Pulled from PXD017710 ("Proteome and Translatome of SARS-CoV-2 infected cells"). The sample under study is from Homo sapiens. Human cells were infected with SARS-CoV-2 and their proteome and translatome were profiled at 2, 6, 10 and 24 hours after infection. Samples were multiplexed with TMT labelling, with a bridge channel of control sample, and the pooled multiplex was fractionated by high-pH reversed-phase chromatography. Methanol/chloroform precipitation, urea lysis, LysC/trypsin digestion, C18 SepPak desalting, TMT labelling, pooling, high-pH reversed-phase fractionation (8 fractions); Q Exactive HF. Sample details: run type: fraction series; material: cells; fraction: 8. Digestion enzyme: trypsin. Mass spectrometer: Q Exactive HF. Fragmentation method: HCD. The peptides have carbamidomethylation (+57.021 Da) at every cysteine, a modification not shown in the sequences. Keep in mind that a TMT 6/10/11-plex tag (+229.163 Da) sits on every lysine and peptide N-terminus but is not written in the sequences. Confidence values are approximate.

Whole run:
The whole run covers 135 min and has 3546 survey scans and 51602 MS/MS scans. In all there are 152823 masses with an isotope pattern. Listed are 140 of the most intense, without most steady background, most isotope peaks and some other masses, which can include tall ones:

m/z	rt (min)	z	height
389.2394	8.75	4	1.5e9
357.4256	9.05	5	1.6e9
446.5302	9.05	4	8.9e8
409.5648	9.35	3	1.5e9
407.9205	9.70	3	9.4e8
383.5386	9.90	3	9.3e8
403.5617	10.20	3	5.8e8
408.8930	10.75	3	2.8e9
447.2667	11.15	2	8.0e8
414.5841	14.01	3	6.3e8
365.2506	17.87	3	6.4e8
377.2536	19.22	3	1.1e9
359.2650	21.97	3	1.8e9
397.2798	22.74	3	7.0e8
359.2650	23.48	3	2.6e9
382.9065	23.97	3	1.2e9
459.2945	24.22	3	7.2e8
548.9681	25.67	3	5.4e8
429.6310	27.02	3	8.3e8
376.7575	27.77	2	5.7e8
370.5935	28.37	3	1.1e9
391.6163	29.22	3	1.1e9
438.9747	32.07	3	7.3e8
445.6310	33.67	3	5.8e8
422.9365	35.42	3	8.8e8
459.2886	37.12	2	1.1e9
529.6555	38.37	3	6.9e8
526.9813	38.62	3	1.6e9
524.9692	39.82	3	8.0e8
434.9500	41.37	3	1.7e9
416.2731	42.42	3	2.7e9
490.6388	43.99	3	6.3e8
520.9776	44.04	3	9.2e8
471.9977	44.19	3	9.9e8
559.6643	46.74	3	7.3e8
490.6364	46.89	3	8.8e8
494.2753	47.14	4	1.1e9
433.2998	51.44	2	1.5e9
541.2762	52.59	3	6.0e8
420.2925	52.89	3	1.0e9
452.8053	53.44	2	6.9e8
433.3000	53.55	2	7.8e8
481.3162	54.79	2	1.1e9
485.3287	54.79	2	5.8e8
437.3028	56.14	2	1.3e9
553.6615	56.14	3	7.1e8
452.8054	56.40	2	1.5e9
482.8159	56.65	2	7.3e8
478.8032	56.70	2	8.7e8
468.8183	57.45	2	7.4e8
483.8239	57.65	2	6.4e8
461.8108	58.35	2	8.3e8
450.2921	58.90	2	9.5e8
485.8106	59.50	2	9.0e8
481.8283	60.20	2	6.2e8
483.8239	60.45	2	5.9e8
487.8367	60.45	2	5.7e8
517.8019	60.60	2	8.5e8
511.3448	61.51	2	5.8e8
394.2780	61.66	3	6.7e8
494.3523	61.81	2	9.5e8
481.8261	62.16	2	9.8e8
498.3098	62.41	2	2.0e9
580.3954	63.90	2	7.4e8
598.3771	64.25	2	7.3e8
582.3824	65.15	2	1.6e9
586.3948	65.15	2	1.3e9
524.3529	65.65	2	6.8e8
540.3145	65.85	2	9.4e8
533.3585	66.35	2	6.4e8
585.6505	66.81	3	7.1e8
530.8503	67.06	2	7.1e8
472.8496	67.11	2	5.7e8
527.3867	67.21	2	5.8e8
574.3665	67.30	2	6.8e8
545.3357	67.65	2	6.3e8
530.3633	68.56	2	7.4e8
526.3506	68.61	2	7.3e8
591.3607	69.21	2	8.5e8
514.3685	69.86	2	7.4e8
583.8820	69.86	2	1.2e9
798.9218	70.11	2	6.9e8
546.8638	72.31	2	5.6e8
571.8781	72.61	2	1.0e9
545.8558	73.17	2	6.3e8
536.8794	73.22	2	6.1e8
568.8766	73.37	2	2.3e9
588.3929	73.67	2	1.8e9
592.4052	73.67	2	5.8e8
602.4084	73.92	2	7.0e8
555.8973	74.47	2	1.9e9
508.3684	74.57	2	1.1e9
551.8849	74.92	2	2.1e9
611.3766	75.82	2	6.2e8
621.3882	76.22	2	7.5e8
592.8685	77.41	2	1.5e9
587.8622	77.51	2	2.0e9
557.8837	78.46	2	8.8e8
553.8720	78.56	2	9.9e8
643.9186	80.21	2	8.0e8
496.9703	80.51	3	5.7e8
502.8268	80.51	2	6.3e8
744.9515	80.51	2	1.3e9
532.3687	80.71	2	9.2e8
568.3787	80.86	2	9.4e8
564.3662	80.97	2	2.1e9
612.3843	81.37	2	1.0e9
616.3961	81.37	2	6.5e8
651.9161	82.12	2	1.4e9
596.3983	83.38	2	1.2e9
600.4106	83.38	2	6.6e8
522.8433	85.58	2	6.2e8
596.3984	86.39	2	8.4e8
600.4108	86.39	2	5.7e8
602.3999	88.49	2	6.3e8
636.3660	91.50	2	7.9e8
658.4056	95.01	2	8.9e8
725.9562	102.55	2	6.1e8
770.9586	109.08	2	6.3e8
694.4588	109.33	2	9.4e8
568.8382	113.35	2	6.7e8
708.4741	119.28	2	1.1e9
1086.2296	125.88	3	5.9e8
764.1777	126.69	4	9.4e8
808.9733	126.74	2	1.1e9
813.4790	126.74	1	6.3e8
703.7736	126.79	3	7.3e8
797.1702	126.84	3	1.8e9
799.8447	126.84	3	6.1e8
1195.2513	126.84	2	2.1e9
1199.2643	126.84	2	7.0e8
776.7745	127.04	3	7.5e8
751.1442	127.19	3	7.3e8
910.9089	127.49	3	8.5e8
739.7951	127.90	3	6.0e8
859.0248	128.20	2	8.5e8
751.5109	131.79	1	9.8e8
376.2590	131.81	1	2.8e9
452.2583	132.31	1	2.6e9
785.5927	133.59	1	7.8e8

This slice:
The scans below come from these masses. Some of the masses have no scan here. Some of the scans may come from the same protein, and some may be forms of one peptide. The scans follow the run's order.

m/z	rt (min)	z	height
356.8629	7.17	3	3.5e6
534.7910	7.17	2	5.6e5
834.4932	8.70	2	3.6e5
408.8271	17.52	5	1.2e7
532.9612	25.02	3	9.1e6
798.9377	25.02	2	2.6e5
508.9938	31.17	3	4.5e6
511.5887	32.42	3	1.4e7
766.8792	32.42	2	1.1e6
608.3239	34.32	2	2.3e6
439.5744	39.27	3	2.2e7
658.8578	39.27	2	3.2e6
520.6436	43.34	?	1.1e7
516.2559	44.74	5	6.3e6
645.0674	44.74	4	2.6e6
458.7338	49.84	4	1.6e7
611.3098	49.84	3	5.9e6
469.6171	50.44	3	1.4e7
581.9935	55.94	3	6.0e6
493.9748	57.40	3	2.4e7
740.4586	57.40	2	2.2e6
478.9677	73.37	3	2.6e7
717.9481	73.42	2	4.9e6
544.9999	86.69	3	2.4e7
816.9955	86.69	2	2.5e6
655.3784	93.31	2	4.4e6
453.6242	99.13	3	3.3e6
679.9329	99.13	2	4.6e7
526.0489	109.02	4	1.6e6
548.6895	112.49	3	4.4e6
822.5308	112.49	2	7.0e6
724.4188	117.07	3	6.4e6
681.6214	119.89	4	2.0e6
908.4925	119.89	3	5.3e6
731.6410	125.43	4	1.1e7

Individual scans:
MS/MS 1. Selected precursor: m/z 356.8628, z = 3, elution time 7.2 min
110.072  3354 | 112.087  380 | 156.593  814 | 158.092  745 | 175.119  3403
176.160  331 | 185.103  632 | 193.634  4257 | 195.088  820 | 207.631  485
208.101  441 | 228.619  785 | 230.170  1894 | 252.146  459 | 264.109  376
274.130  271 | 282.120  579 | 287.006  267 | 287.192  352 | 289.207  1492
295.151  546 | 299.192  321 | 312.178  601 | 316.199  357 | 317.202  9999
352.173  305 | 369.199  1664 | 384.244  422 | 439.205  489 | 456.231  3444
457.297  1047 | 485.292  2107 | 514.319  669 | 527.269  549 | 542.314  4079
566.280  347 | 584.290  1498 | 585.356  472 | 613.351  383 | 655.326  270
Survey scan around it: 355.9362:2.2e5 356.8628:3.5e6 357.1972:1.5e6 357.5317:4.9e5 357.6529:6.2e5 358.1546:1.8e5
Best candidate: SPAGASGHR, 99%
Source protein: Intracellular hyaluronan-binding protein 4 (HABP4, Q5JVS0)
Matched peaks: 317.202 (b1); 542.314 (b4); 456.231 (y4); 175.119 (y1); 110.072 (imm H); 485.292 (b3); 230.170 (whole tag); 369.199 (y3); 584.290 (y6); 289.207 (a1); 457.297 (a3); 195.088 (int(GH)); 156.593 (y2^2+); 228.619 (y4^2+); 158.092 (y1-NH3); 514.319 (a4); 185.103 (y3^2+); 312.178 (y2); 282.120 (int(SGH)); 527.269 (y5); 295.151 (y2-NH3); 439.205 (y4-NH3); 585.356 (a5); 613.351 (b5); 112.087 (imm R-NH3); 264.109 (int(SGH-H2O)); 566.280 (y6-H2O); 352.173 (y3-NH3); 655.326 (y7)

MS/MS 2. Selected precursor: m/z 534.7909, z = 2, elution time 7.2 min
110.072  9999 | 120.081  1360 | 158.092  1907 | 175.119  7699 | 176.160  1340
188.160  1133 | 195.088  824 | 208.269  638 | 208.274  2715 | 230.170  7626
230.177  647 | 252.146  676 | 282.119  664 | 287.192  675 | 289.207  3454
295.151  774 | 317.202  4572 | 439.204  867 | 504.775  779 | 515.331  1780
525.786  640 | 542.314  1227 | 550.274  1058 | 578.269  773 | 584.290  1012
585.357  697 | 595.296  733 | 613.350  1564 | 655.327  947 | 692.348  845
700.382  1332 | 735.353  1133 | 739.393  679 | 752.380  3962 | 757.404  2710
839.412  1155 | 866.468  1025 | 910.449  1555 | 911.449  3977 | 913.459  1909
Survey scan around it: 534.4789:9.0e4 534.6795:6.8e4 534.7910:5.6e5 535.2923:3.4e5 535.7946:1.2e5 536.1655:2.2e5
Same neutral mass as scan 1, in a different charge state and at about the same time. Recurring here: scan 1's b1, b4, b5, y1, y6 and y7.
Best candidate: SPAGASGHR, 99%
Source protein: Intracellular hyaluronan-binding protein 4 (HABP4, Q5JVS0)
Matched peaks: 110.072 (imm H); 175.119 (y1); 230.170 (whole tag); 317.202 (b1); 752.380 (y8); 289.207 (a1); 757.404 (b7); 158.092 (y1-NH3); 613.350 (b5); 700.382 (b6); 542.314 (b4); 735.353 (y8-NH3); 584.290 (y6); 655.327 (y7); 439.204 (y4-NH3); 195.088 (int(GH)); 295.151 (y2-NH3); 585.357 (a5); 739.393 (b7-H2O); 282.119 (int(SGH)); 525.786 (prec-H2O^2+)

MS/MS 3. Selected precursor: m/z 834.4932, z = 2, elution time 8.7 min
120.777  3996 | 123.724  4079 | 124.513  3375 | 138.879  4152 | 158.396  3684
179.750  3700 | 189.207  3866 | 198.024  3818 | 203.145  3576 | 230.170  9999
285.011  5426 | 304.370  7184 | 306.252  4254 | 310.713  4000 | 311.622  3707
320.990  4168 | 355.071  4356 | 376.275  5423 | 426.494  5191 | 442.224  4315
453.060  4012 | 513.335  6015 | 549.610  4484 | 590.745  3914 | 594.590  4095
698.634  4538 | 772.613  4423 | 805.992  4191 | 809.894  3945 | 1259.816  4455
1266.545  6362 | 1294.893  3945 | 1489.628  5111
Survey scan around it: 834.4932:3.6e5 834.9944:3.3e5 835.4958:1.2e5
Best candidate: unassigned

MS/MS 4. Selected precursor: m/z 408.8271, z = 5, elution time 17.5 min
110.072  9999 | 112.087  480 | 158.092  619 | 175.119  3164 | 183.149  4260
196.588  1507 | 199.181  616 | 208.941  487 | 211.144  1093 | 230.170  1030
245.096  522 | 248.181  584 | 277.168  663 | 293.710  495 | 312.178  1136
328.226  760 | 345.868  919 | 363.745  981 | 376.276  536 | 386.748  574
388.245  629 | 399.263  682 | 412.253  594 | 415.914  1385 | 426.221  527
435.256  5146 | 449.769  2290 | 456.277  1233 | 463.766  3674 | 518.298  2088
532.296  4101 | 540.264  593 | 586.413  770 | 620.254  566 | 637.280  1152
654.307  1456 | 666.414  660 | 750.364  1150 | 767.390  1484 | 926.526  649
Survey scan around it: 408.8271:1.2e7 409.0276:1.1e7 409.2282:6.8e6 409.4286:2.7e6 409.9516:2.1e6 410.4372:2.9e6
Best candidate: not identified

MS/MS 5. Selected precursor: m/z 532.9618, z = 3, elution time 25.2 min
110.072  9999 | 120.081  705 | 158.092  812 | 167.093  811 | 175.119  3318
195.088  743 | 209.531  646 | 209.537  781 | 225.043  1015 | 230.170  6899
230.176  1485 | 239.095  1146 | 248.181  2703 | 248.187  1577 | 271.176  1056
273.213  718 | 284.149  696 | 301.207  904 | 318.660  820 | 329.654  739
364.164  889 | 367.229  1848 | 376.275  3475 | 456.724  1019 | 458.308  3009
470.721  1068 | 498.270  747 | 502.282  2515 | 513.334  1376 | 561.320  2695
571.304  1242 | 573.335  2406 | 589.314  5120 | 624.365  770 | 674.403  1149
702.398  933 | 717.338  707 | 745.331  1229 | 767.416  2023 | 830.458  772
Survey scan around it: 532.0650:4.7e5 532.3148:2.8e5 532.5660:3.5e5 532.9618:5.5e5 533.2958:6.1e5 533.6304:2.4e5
Best candidate: ASGGSLQGHDAVLR, 99%
Source protein: Neuroguidin (NGDN, Q8NEJ9)
Matched peaks: 110.072 (imm H); 230.170 (whole tag); 589.314 (b5); 175.119 (y1); 458.308 (y4); 561.320 (a5); 502.282 (b4); 573.335 (y5); 767.416 (y7); 571.304 (b5-H2O); 674.403 (a6); 271.176 (y2-NH3); 702.398 (b6); 301.207 (b1); 158.092 (y1-NH3); 167.093 (int(GH-CO)); 830.458 (b7); 195.088 (int(GH)); 273.213 (a1)

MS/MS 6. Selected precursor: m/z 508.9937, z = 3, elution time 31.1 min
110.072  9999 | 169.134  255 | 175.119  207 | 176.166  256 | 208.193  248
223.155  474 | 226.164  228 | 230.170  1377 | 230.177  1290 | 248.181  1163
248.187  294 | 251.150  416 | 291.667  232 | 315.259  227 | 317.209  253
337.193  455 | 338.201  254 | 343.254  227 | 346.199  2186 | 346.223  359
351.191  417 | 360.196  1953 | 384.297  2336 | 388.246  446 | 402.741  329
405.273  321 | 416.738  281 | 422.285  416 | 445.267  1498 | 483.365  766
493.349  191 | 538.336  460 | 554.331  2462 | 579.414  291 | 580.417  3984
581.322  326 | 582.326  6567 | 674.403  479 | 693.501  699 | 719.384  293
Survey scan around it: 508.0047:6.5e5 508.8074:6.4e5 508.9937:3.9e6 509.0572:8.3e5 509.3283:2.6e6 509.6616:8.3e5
Best candidate: unidentified

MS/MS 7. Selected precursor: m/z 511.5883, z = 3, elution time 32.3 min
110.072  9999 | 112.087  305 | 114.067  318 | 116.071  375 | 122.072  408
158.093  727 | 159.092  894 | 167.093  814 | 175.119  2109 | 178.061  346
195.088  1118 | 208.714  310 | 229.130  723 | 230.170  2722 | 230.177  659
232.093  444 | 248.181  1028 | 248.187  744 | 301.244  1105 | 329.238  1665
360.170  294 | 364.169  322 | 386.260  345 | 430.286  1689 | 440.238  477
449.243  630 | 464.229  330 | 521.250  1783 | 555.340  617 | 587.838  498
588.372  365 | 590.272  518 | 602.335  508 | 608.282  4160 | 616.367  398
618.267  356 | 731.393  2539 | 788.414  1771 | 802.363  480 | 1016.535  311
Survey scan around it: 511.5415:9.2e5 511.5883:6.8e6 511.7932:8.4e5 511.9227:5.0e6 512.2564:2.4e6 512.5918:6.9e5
Best candidate: VTWDGHSGSMAR, 99%
Source protein: Splicing factor 3A subunit 1 (SF3A1, Q15459)
Matched peaks: 110.072 (imm H); 608.282 (y6); 230.170 (whole tag); 731.393 (b4); 175.119 (y1); 521.250 (y5); 788.414 (b5); 430.286 (b2); 329.238 (b1); 195.088 (int(GH)); 301.244 (a1); 159.092 (imm W); 167.093 (int(GH-CO)); 158.093 (y1-NH3); 229.130 (y2-NH3); 590.272 (y6-H2O); 802.363 (y8); 232.093 (int(SGS)); 616.367 (b3); 588.372 (a3); 464.229 (y4); 364.169 (y7-H2O^2+); 112.087 (imm R-NH3); 360.170 (y3-NH3)

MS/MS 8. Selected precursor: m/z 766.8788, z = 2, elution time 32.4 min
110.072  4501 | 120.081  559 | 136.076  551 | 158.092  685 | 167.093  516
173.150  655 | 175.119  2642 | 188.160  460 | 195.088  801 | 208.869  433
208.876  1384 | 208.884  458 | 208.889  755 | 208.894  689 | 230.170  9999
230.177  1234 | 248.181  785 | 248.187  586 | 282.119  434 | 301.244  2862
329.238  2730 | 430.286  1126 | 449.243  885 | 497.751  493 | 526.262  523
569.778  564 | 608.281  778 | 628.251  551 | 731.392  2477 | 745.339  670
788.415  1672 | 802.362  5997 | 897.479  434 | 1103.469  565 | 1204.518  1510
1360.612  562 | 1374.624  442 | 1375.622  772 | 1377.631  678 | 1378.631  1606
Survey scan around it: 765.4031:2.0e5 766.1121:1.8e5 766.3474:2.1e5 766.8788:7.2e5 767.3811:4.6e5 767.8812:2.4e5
The same neutral mass as scan 7, in a different charge state and at about the same time. Recurring here: that scan's b1, b2, b4, b5, y1, y6 and y8.
Best candidate: VTWDGHSGSMAR, 99%
Source protein: Splicing factor 3A subunit 1 (SF3A1, Q15459)
Matched peaks: 230.170 (whole tag); 802.362 (y8); 110.072 (imm H); 301.244 (a1); 329.238 (b1); 175.119 (y1); 731.392 (b4); 788.415 (b5); 1204.518 (y11); 430.286 (b2); 195.088 (int(GH)); 608.281 (y6); 158.092 (y1-NH3); 745.339 (y7); 1103.469 (y10); 569.778 (b9-H2O^2+); 526.262 (b8-H2O^2+); 167.093 (int(GH-CO)); 497.751 (b7-H2O^2+); 282.119 (int(GHS))

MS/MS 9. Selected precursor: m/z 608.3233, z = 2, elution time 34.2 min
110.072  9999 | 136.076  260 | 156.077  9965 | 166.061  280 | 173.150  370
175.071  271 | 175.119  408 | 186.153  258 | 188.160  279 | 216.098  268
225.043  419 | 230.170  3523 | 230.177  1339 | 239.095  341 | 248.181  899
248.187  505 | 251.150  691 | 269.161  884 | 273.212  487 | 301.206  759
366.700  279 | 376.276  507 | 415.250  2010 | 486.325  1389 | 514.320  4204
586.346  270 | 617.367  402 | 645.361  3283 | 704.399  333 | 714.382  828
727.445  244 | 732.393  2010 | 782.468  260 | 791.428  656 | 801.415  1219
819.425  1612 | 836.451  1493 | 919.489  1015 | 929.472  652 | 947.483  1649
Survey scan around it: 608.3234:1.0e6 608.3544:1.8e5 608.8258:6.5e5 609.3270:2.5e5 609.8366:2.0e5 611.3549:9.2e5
Best candidate: ANVMSSQLH, 99%
Source protein: Neuroguidin (NGDN, Q8NEJ9)
Matched peaks: 110.072 (imm H); 156.077 (y1); 514.320 (b3); 230.170 (whole tag); 645.361 (b4); 415.250 (b2); 732.393 (b5); 947.483 (b7); 819.425 (b6); 486.325 (a3); 801.415 (b6-H2O); 919.489 (a7); 269.161 (y2); 714.382 (b5-H2O); 301.206 (b1); 251.150 (y2-H2O); 791.428 (a6); 929.472 (b7-H2O); 273.212 (a1); 617.367 (a4); 704.399 (a5); 175.071 (int(SS)); 216.098 (int(SQ))

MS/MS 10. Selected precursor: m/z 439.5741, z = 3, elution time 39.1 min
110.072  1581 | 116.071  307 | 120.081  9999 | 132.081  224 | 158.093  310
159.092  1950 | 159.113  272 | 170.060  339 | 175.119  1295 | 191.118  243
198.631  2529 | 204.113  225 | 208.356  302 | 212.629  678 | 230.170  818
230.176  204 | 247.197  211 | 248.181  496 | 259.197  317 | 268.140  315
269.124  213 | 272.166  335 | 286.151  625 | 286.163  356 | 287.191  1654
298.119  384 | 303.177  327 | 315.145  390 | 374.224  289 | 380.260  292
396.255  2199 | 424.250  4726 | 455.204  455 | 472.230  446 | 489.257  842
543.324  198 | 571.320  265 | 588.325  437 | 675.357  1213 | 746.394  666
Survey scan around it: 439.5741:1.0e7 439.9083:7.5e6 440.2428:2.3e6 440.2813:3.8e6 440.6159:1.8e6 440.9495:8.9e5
Best candidate: GHFASVWQR, 99%
Source protein: Aspartyl/asparaginyl beta-hydroxylase (ASPH, Q12797)
Matched peaks: 120.081 (imm F); 424.250 (b2); 396.255 (a2); 159.092 (imm W); 287.191 (b1); 110.072 (imm H); 175.119 (y1); 675.357 (y5); 489.257 (y3); 230.170 (whole tag); 212.629 (b2^2+); 746.394 (y6); 286.151 (y2-NH3); 472.230 (y3-NH3); 588.325 (y4); 315.145 (int(WQ)); 286.163 (b3^2+); 303.177 (y2); 259.197 (a1); 158.093 (y1-NH3); 571.320 (b3); 543.324 (a3)

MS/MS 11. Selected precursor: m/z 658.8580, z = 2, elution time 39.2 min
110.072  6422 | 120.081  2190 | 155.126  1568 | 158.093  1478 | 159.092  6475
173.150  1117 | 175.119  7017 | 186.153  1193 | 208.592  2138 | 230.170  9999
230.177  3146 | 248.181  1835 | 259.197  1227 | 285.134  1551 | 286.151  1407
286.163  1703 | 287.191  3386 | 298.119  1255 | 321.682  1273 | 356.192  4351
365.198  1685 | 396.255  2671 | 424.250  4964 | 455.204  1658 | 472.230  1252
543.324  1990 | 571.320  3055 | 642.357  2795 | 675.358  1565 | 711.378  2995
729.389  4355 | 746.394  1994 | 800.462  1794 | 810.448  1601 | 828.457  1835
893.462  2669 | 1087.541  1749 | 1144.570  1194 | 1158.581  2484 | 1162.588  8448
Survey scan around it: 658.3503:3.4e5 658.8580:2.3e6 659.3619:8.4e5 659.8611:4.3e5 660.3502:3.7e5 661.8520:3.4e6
The same neutral mass as scan 10, at another charge and at about the same time. The peaks in common include scan 10's b1, b2, b3, y1, y5 and y6.
Best candidate: GHFASVWQR, 99%
Source protein: Aspartyl/asparaginyl beta-hydroxylase (ASPH, Q12797)
Matched peaks: 230.170 (whole tag); 175.119 (y1); 159.092 (imm W); 110.072 (imm H); 424.250 (b2); 729.389 (b5); 356.192 (b5-H2O^2+); 287.191 (b1); 571.320 (b3); 711.378 (b5-H2O); 642.357 (b4); 396.255 (a2); 893.462 (y7); 120.081 (imm F); 746.394 (y6); 543.324 (a3); 828.457 (b6); 800.462 (a6); 365.198 (b5^2+); 810.448 (b6-H2O); 675.358 (y5); 285.134 (int(HF)); 158.093 (y1-NH3); 286.151 (y2-NH3); 321.682 (b4^2+); 472.230 (y3-NH3); 259.197 (a1)

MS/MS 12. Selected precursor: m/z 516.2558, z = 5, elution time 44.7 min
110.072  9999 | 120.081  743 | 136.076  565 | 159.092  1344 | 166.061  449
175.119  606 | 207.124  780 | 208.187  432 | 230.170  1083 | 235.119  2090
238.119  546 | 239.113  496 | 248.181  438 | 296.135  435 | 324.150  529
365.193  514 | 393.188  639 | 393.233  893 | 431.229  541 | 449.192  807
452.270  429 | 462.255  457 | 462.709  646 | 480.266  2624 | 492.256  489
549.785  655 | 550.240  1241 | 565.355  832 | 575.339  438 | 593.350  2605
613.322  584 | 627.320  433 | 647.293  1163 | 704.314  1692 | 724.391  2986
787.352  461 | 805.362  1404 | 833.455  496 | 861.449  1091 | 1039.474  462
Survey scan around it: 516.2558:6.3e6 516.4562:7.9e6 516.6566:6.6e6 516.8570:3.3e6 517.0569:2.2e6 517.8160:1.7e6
Best candidate: YSIMHPGTHVWPHTGPTNCR, 99%
Source protein: Aspartyl/asparaginyl beta-hydroxylase (ASPH, Q12797)
Matched peaks: 110.072 (imm H); 724.391 (b4); 480.266 (b2); 593.350 (b3); 235.119 (int(HP)); 704.314 (y6); 805.362 (y7); 159.092 (imm W); 550.240 (y4); 647.293 (y5); 861.449 (b5); 230.170 (whole tag); 393.233 (b1); 565.355 (a3); 449.192 (y3); 207.124 (int(HP-CO)); 549.785 (b8-H2O^2+); 462.709 (y8-H2O^2+); 393.188 (int(HPGT)); 175.119 (y1); 136.076 (imm Y); 431.229 (b5^2+); 324.150 (y5^2+); 239.113 (int(TH)); 833.455 (a5); 492.256 (int(PGTHV)); 1039.474 (y9); 787.352 (y7-H2O); 462.255 (b2-H2O); 575.339 (b3-H2O); 296.135 (int(GTH)); 627.320 (b9^2+); 452.270 (a2)

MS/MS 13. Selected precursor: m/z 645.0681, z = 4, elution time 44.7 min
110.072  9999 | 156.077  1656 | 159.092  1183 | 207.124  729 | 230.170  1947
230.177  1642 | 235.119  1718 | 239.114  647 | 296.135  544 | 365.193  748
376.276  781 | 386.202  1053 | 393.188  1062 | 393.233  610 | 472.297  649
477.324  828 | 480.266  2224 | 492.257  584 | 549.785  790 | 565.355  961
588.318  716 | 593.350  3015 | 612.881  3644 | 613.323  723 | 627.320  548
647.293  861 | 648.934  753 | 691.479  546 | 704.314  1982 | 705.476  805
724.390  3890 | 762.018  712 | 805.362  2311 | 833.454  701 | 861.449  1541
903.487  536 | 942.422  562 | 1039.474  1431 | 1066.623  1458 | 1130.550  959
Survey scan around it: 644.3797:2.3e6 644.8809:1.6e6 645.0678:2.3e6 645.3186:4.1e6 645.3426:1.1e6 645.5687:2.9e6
Same neutral mass as scan 12, in a different charge state and at about the same time. Recurring here: that scan's b3, b4, b5, b9^2+, y5, y6, y7 and y9.
Best candidate: YSIMHPGTHVWPHTGPTNCR, 99%
Source protein: Aspartyl/asparaginyl beta-hydroxylase (ASPH, Q12797)
Matched peaks: 110.072 (imm H); 724.390 (b4); 593.350 (b3); 805.362 (y7); 480.266 (b2); 704.314 (y6); 230.170 (whole tag); 235.119 (int(HP)); 861.449 (b5); 1039.474 (y9); 159.092 (imm W); 393.188 (int(HPGT)); 565.355 (a3); 647.293 (y5); 549.785 (b8-H2O^2+); 207.124 (int(HP-CO)); 833.454 (a5); 239.114 (int(TH)); 393.233 (b1); 492.257 (int(PGTHV)); 942.422 (y8); 627.320 (b9^2+); 296.135 (int(GTH))

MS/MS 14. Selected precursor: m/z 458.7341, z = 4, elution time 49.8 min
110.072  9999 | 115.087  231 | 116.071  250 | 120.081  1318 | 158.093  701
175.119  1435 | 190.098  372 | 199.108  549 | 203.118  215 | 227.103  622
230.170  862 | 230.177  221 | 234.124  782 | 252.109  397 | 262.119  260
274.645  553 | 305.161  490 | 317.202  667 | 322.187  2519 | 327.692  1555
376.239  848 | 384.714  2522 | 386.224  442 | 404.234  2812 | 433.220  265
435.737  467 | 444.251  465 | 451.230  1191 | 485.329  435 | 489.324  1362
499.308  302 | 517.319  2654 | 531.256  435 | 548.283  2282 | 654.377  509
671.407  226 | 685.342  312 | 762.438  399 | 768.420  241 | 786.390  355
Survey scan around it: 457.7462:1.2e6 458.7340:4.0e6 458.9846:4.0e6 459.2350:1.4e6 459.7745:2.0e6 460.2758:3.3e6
Best candidate: SSIHNFMTHPEFR, 99%
Source protein: Plasma membrane calcium-transporting ATPase 1 (ATP2B1, P20020)
Matched peaks: 110.072 (imm H); 404.234 (b2); 517.319 (b3); 384.714 (b5^2+); 322.187 (y2); 548.283 (y4); 327.692 (b4^2+); 175.119 (y1); 489.324 (a3); 120.081 (imm F); 451.230 (y3); 230.170 (whole tag); 376.239 (a2); 234.124 (int(NF-CO)); 158.093 (y1-NH3); 317.202 (b1); 227.103 (int(PE)); 274.645 (y4^2+); 199.108 (int(PE-CO)); 654.377 (b4); 305.161 (y2-NH3); 386.224 (b2-H2O); 531.256 (y4-NH3); 252.109 (int(HN)); 786.390 (y6); 685.342 (y5); 499.308 (b3-H2O); 433.220 (y3-H2O); 262.119 (int(NF)); 768.420 (b5)

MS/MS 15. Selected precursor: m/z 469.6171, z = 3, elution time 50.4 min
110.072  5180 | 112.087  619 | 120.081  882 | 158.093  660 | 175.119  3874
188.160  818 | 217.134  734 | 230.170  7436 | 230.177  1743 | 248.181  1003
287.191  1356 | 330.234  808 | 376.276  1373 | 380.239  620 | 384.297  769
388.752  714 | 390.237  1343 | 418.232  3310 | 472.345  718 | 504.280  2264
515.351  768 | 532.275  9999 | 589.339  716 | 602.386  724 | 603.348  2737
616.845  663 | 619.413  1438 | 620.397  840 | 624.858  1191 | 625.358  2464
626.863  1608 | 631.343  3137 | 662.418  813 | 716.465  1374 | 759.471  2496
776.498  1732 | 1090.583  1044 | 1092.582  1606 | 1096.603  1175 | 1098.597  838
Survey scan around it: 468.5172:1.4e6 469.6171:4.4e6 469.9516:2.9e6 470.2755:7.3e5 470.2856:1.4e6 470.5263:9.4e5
Best candidate: GMNVPFKR, 99%
Source protein: Ragulator complex protein LAMTOR4 (LAMTOR4, Q0VGL1)
Matched peaks: 532.275 (b3); 230.170 (whole tag); 175.119 (y1); 418.232 (b2); 631.343 (b4); 603.348 (a4); 759.471 (y4-NH3); 504.280 (a3); 776.498 (y4); 287.191 (b1); 390.237 (a2); 120.081 (imm F); 662.418 (y3-NH3); 515.351 (y2-NH3); 602.386 (int(PFK)); 388.752 (y4^2+); 158.093 (y1-NH3); 380.239 (y4-NH3^2+); 112.087 (imm R-NH3)

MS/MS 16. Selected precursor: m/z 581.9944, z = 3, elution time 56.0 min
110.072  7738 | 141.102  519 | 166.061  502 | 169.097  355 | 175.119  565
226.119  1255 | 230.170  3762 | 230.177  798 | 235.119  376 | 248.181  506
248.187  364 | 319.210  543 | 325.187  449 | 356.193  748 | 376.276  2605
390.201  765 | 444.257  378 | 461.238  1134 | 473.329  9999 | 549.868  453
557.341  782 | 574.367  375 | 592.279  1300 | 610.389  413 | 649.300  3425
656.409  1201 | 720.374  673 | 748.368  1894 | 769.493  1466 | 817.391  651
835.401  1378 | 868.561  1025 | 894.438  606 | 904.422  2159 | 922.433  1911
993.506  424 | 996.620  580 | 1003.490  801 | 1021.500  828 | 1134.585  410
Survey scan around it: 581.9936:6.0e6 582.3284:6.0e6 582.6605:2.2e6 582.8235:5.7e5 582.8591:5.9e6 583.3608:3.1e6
Best candidate: CAMGVSSVIHPK, 99%
Source protein: Oxygen-dependent coproporphyrinogen-III oxidase, mitochondrial (CPOX, P36551)
Matched peaks: 473.329 (y2); 110.072 (imm H); 230.170 (whole tag); 649.300 (b4); 376.276 (y1); 904.422 (b7-H2O); 922.433 (b7); 748.368 (b5); 835.401 (b6); 592.279 (b3); 461.238 (b2); 1021.500 (b8); 1003.490 (b8-H2O); 390.201 (b1); 720.374 (a5); 817.391 (b6-H2O); 894.438 (a7); 993.506 (a8); 610.389 (y3); 1134.585 (b9); 235.119 (int(HP))

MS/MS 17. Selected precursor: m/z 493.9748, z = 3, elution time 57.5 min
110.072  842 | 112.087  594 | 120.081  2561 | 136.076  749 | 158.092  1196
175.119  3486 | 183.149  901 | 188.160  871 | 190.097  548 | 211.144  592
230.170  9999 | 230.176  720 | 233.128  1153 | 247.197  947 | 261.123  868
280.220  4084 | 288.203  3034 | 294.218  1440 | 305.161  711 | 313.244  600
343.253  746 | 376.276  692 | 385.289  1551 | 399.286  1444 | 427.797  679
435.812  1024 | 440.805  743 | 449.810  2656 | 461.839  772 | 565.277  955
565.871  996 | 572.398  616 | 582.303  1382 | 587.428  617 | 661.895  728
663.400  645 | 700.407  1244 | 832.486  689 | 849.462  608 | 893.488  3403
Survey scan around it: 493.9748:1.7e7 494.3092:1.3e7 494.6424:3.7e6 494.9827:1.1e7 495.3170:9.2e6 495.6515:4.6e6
Best candidate: KPLTPYFR, 99%
Source protein: Nucleolar transcription factor 1 (UBTF, P17480)
Matched peaks: 230.170 (whole tag); 175.119 (y1); 893.488 (y7); 449.810 (b4^2+); 120.081 (imm F); 399.286 (b3^2+); 294.218 (b1^2+); 582.303 (y4); 158.092 (y1-NH3); 565.277 (y4-NH3); 136.076 (imm Y); 440.805 (b4-H2O^2+); 305.161 (y2-NH3); 587.428 (b1); 112.087 (imm R-NH3)

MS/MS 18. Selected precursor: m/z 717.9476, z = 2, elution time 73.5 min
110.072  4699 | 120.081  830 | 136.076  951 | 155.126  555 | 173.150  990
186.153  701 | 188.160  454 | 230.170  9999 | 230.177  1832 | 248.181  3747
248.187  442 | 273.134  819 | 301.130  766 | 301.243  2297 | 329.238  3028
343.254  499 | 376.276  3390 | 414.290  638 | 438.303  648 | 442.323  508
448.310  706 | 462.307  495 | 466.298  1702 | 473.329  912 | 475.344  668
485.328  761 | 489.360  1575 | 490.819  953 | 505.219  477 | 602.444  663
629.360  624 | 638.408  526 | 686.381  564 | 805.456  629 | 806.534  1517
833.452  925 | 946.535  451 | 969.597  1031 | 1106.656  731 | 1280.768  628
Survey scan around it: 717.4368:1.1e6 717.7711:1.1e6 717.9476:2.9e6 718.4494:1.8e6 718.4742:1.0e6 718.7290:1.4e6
Best candidate: VHYGFILK, 99%
Source protein: Aspartyl/asparaginyl beta-hydroxylase (ASPH, Q12797)
Matched peaks: 230.170 (whole tag); 110.072 (imm H); 376.276 (y1); 329.238 (b1); 301.243 (a1); 466.298 (b2); 489.360 (y2); 806.534 (y5); 969.597 (y6); 136.076 (imm Y); 833.452 (b5); 120.081 (imm F); 273.134 (int(HY-CO)); 301.130 (int(HY)); 1106.656 (y7); 602.444 (y3); 438.303 (a2); 805.456 (a5); 629.360 (b3); 686.381 (b4); 505.219 (int(HYGF)); 946.535 (b6)

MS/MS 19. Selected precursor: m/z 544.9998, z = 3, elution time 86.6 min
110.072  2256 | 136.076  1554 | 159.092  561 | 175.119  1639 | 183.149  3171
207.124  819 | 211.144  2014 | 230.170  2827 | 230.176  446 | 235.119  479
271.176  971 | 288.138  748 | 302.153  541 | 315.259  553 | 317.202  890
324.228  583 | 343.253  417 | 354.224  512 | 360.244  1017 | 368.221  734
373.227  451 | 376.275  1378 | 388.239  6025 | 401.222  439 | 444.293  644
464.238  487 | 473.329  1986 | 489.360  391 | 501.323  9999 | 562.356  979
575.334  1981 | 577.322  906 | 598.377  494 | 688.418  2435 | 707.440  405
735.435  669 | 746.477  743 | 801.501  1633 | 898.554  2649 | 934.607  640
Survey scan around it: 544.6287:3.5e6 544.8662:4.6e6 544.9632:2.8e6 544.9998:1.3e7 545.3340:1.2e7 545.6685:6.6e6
Best candidate: SAIPHPLIMGVIR, 99%
Source protein: COP9 signalosome complex subunit 2 (COPS2, P61201)
Matched peaks: 501.323 (b3); 388.239 (b2); 183.149 (int(IP-CO)); 230.170 (whole tag); 898.554 (y8); 688.418 (y6); 110.072 (imm H); 211.144 (int(IP)); 473.329 (a3); 575.334 (y5); 175.119 (y1); 801.501 (y7); 360.244 (a2); 271.176 (y2-NH3); 317.202 (b1); 207.124 (int(PH-CO)); 288.138 (int(MGV)); 368.221 (b5^2+); 735.435 (b5); 444.293 (y4); 324.228 (int(PLI)); 302.153 (int(IMG)); 598.377 (b4); 235.119 (int(PH)); 401.222 (int(IMGV)); 707.440 (a5)

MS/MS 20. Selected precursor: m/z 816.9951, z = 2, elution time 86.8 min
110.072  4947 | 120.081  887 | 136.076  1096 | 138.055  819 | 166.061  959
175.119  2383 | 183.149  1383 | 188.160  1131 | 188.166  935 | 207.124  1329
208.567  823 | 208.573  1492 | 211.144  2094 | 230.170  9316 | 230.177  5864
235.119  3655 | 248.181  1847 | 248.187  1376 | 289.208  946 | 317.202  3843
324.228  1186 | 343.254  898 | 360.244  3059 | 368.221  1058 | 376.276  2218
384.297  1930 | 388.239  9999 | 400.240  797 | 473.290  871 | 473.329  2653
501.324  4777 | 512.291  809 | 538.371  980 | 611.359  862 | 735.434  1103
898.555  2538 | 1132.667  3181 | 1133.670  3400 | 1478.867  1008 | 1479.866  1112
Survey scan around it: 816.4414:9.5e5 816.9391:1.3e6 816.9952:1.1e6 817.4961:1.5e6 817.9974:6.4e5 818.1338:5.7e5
The same neutral mass as scan 19, at another charge and at about the same time. Recurring here: scan 19's b1, b2, b3, b5, y1 and y8.
Best candidate: SAIPHPLIMGVIR, 99%
Source protein: COP9 signalosome complex subunit 2 (COPS2, P61201)
Matched peaks: 388.239 (b2); 230.170 (whole tag); 110.072 (imm H); 501.324 (b3); 317.202 (b1); 235.119 (int(PH)); 1133.670 (y10 13C); 1132.667 (y10); 360.244 (a2); 473.329 (a3); 898.555 (y8); 175.119 (y1); 211.144 (int(IP)); 183.149 (int(IP-CO)); 207.124 (int(PH-CO)); 324.228 (int(PLI)); 735.434 (b5); 289.208 (a1); 473.290 (b7^2+); 611.359 (int(PLIMGV)); 512.291 (int(PLIMG))

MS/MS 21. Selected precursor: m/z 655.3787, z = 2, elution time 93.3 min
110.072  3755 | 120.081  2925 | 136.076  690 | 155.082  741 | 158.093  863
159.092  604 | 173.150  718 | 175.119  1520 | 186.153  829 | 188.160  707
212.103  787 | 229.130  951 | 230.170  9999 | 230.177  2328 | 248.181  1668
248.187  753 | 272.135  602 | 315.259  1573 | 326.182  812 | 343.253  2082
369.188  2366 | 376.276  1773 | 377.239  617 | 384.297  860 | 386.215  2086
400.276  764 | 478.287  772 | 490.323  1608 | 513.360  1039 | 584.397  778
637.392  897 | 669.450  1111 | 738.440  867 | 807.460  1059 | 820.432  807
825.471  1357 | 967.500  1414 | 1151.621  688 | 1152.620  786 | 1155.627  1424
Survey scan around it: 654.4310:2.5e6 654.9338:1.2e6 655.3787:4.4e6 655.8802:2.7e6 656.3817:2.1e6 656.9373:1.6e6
Best candidate: LFFTSVPGGR, 99%
Source protein: Protein CUSTOS (CUSTOS, Q96C57)
Matched peaks: 230.170 (whole tag); 120.081 (imm F); 369.188 (y4-NH3); 386.215 (y4); 343.253 (b1); 490.323 (b2); 315.259 (a1); 175.119 (y1); 967.500 (y9); 825.471 (b5); 807.460 (b5-H2O); 637.392 (b3); 738.440 (b4); 158.093 (y1-NH3); 820.432 (y8); 212.103 (int(PGG)); 272.135 (y3-NH3)

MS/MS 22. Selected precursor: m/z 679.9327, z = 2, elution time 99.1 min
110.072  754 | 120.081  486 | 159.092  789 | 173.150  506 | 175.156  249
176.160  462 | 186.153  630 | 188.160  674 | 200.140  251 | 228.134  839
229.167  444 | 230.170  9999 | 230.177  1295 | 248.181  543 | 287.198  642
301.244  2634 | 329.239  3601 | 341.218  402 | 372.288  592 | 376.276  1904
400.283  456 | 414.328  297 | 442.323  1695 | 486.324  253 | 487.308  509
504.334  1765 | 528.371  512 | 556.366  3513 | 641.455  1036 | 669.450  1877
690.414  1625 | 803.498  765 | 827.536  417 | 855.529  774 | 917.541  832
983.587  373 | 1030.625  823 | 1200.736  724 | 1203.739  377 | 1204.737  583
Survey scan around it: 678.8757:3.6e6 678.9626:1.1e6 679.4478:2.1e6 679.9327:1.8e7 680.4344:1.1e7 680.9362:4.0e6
Best candidate: VLNLWQK, 99%
Source protein: SR-related and CTD-associated factor 4 (SCAF4, O95104) (or a close relative)
Matched peaks: 230.170 (whole tag); 329.239 (b1); 556.366 (b3); 301.244 (a1); 376.276 (y1); 669.450 (b4); 504.334 (y2); 442.323 (b2); 690.414 (y3); 641.455 (a4); 228.134 (int(LN)); 917.541 (y5); 1030.625 (y6); 159.092 (imm W); 855.529 (b5); 803.498 (y4); 528.371 (a3); 487.308 (y2-NH3); 827.536 (a5); 341.218 (int(LNL)); 983.587 (b6); 414.328 (a2); 486.324 (y2-H2O); 200.140 (int(LN-CO))

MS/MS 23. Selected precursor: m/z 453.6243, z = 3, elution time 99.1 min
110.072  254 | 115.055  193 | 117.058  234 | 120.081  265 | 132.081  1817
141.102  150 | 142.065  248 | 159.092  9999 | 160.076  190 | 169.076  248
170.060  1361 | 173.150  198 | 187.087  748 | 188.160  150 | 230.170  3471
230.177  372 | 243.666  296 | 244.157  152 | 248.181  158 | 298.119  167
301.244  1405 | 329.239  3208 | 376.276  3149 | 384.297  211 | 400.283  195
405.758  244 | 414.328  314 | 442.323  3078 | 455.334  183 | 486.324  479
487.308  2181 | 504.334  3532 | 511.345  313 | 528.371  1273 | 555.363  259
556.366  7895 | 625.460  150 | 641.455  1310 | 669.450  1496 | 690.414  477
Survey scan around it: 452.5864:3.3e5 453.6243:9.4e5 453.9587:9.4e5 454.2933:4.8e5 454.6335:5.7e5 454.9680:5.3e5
Same neutral mass as scan 22, in a different charge state and at about the same time. Shared peaks include that scan's b1, b2, b3, b4, y1, y2 and y3.
Best candidate: VLNLWQK, 99%
Source protein: SR-related and CTD-associated factor 4 (SCAF4, O95104) (or a close relative)
Matched peaks: 159.092 (imm W); 556.366 (b3); 504.334 (y2); 230.170 (whole tag); 329.239 (b1); 376.276 (y1); 442.323 (b2); 487.308 (y2-NH3); 669.450 (b4); 301.244 (a1); 641.455 (a4); 528.371 (a3); 486.324 (y2-H2O); 690.414 (y3); 414.328 (a2); 244.157 (y2-NH3^2+)

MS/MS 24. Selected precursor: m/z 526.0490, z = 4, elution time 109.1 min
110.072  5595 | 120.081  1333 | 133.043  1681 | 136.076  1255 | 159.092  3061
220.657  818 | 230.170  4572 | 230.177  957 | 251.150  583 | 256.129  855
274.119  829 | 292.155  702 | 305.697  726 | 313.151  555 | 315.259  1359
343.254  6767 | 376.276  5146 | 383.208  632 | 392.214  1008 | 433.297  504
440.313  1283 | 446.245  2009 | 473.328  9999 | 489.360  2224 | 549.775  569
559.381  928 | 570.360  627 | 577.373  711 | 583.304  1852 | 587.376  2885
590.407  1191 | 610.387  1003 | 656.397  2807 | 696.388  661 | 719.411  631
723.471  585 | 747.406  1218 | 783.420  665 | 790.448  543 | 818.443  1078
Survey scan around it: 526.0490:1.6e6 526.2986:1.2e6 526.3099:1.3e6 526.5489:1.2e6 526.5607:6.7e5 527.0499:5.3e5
Against scan 16, the neutral mass is about 357.21 Da heavier. The peaks in common include scan 16's y1, y2 and y3. Shifted by that mass: that scan's b1 to 747.406 (b4 here), b2 to 818.443 (b5 here).
Best candidate: LPFCAMGVSSVIHPK, 99%
Source protein: Oxygen-dependent coproporphyrinogen-III oxidase, mitochondrial (CPOX, P36551)
Matched peaks: 473.328 (y2); 343.254 (b1); 110.072 (imm H); 376.276 (y1); 230.170 (whole tag); 587.376 (b3); 133.043 (imm C(cam)); 315.259 (a1); 120.081 (imm F); 747.406 (b4); 818.443 (b5); 610.387 (y3); 559.381 (a3); 305.697 (y3^2+); 719.411 (a4); 723.471 (y4); 251.150 (int(IH)); 790.448 (a5)

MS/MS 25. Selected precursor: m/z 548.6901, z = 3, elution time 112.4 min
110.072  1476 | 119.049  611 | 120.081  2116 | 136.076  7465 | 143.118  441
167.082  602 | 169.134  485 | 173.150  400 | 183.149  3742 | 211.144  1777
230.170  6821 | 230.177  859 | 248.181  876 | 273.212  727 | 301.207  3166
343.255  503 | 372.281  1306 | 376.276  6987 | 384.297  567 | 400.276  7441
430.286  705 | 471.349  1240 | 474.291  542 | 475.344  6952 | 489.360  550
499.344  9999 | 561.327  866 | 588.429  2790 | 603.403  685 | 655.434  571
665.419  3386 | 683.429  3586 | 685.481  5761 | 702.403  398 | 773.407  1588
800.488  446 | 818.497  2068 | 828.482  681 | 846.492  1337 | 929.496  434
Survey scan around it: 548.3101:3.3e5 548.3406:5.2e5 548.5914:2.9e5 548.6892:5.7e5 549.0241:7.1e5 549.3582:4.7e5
Best candidate: AVVPSYIPLVK, 99%
Source protein: Oxygen-dependent coproporphyrinogen-III oxidase, mitochondrial (CPOX, P36551)
Matched peaks: 499.344 (b3); 136.076 (imm Y); 400.276 (b2); 376.276 (y1); 475.344 (y2); 230.170 (whole tag); 685.481 (y4); 183.149 (int(IP-CO)); 683.429 (b5); 665.419 (b5-H2O); 301.207 (b1); 588.429 (y3); 818.497 (a6); 211.144 (int(IP)); 846.492 (b6); 372.281 (a2); 471.349 (a3); 273.212 (a1); 828.482 (b6-H2O); 655.434 (a5)

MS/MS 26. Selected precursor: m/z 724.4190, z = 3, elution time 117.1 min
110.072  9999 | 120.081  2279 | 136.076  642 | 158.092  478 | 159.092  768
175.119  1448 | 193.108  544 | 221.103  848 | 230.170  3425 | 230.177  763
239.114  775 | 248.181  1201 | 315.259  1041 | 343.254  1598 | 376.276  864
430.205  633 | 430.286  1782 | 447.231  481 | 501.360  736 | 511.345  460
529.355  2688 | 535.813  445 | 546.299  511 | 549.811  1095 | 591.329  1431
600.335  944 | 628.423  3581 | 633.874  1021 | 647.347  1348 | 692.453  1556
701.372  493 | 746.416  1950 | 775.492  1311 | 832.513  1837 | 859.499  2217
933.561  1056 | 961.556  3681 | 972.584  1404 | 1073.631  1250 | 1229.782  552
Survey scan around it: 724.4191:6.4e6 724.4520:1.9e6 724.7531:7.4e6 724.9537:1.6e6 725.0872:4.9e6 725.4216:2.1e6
Best candidate: LSVVFGEHTLLVTVSGQR, 99%
Source protein: Ragulator complex protein LAMTOR4 (LAMTOR4, Q0VGL1)
Matched peaks: 110.072 (imm H); 961.556 (b7); 628.423 (b4); 230.170 (whole tag); 529.355 (b3); 120.081 (imm F); 859.499 (y8); 746.416 (y7); 832.513 (b6); 430.286 (b2); 343.254 (b1); 175.119 (y1); 591.329 (b9-H2O^2+); 972.584 (y9); 647.347 (y6); 775.492 (b5); 1073.631 (y10); 549.811 (b8^2+); 933.561 (a7); 315.259 (a1); 600.335 (b9^2+); 221.103 (int(HT-H2O)); 239.114 (int(HT)); 501.360 (a3); 430.205 (y4-NH3); 546.299 (y5); 447.231 (y4); 158.092 (y1-NH3); 511.345 (b3-H2O)

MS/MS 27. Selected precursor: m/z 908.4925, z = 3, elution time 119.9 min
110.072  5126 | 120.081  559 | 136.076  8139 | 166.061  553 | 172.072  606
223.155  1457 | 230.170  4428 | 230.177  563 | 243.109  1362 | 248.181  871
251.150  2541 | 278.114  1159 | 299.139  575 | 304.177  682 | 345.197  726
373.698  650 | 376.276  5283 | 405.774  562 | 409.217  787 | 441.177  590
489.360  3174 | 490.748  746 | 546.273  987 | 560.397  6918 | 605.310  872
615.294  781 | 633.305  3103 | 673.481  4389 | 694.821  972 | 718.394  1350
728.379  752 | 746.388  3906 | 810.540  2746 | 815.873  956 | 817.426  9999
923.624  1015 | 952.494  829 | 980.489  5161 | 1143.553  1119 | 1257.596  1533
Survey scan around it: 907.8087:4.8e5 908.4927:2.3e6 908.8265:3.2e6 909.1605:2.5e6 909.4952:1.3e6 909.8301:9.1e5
Best candidate: DSNSLAYYNMANGAVIHLALK, 99%
Source protein: Splicing factor 3A subunit 1 (SF3A1, Q15459)
Matched peaks: 817.426 (b6); 136.076 (imm Y); 560.397 (y3); 376.276 (y1); 980.489 (b7); 110.072 (imm H); 230.170 (whole tag); 673.481 (y4); 746.388 (b5); 489.360 (y2); 633.305 (b4); 810.540 (y5); 251.150 (int(IH)); 1257.596 (b9); 223.155 (int(IH-CO)); 243.109 (int(ANG)); 718.394 (a5); 278.114 (int(YN)); 1143.553 (b8); 923.624 (y6); 546.273 (b3); 605.310 (a4); 952.494 (a7); 615.294 (b4-H2O); 728.379 (b5-H2O); 345.197 (b1); 172.072 (int(NG)); 441.177 (int(YYN)); 405.774 (y5^2+)

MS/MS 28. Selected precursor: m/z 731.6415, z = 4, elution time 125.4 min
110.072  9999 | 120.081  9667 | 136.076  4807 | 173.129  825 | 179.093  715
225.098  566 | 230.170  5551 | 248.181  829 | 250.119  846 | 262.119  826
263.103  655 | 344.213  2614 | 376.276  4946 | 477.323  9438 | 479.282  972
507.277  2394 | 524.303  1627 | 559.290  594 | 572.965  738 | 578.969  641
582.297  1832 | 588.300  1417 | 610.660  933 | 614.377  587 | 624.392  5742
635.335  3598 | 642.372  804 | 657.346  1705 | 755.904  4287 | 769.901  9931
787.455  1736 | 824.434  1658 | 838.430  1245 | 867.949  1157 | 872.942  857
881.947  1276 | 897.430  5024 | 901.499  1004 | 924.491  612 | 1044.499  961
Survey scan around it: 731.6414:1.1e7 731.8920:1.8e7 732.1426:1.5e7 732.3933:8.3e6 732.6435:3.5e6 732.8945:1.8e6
Best candidate: NYQFDFLRPQHSLFNYFTK, 99%
Source protein: Splicing factor 3A subunit 1 (SF3A1, Q15459)
Matched peaks: 110.072 (imm H); 769.901 (b10^2+); 120.081 (imm F); 477.323 (y2); 624.392 (y3); 230.170 (whole tag); 897.430 (b5); 376.276 (y1); 136.076 (imm Y); 635.335 (b3); 344.213 (b1); 507.277 (b2); 787.455 (y4); 657.346 (b8^2+); 588.300 (b12^3+); 881.947 (b12^2+); 838.430 (b11^2+); 901.499 (y5); 479.282 (a2); 1044.499 (b6); 872.942 (b12-H2O^2+); 262.119 (int(FN)); 263.103 (int(FD)); 559.290 (b11^3+); 225.098 (int(HS))

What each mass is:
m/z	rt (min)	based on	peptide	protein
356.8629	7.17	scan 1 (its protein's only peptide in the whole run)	SPAGASGHR	HABP4 (rests on one peptide)
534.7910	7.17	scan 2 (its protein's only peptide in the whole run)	SPAGASGHR	HABP4 (rests on one peptide)
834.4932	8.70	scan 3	unassigned	-
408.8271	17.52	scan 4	unassigned	-
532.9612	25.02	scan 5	ASGGSLQGHDAVLR	NGDN
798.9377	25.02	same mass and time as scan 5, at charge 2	ASGGSLQGHDAVLR	NGDN
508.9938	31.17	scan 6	unassigned	-
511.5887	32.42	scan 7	VTWDGHSGSMAR	SF3A1
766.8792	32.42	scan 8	VTWDGHSGSMAR	SF3A1
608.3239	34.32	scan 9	ANVMSSQLH	NGDN
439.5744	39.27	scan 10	GHFASVWQR	ASPH
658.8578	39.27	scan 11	GHFASVWQR	ASPH
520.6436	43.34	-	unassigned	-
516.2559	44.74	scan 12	YSIMHPGTHVWPHTGPTNCR	ASPH
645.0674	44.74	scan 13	YSIMHPGTHVWPHTGPTNCR	ASPH
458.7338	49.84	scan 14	SSIHNFMTHPEFR	ATP2B1
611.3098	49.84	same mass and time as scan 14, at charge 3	SSIHNFMTHPEFR	ATP2B1
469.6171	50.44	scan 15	GMNVPFKR	LAMTOR4
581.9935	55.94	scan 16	CAMGVSSVIHPK	CPOX
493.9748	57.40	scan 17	KPLTPYFR	UBTF
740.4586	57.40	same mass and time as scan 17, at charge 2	KPLTPYFR	UBTF
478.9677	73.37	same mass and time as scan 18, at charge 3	VHYGFILK	ASPH
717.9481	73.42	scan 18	VHYGFILK	ASPH
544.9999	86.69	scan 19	SAIPHPLIMGVIR	COPS2
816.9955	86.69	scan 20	SAIPHPLIMGVIR	COPS2
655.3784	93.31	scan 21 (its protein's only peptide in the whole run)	LFFTSVPGGR	CUSTOS (rests on one peptide)
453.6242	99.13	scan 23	VLNLWQK	SCAF4 (or a close relative)
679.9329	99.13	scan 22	VLNLWQK	SCAF4 (or a close relative)
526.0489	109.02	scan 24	LPFCAMGVSSVIHPK	CPOX
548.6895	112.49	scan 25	AVVPSYIPLVK	CPOX
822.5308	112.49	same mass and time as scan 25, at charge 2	AVVPSYIPLVK	CPOX
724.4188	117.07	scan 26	LSVVFGEHTLLVTVSGQR	LAMTOR4
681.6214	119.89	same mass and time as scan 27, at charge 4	DSNSLAYYNMANGAVIHLALK	SF3A1
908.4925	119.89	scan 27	DSNSLAYYNMANGAVIHLALK	SF3A1
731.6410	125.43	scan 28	NYQFDFLRPQHSLFNYFTK	SF3A1

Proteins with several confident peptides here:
- Scans 5 and 9: 2 peptides of Neuroguidin (NGDN, Q8NEJ9). These scans cover residues 75-88 and 262-270 of its 315 residues.
- Scans 7, 8, 27 and 28: 3 peptides of Splicing factor 3A subunit 1 (SF3A1, Q15459). These scans cover residues 192-210, 500-511 and 766-786 of its 793 residues.
- Scans 10, 11, 12, 13 and 18: 3 peptides of Aspartyl/asparaginyl beta-hydroxylase (ASPH, Q12797). These scans cover residues 492-499, 554-562 and 667-686 of its 758 residues.
- Scans 15 and 26: 2 peptides of Ragulator complex protein LAMTOR4 (LAMTOR4, Q0VGL1). These scans cover residues 58-83 of its 99 residues.
- Scans 16, 24 and 25: 3 peptides of Oxygen-dependent coproporphyrinogen-III oxidase, mitochondrial (CPOX, P36551). These scans cover residues 236-250 and 360-370 of its 454 residues.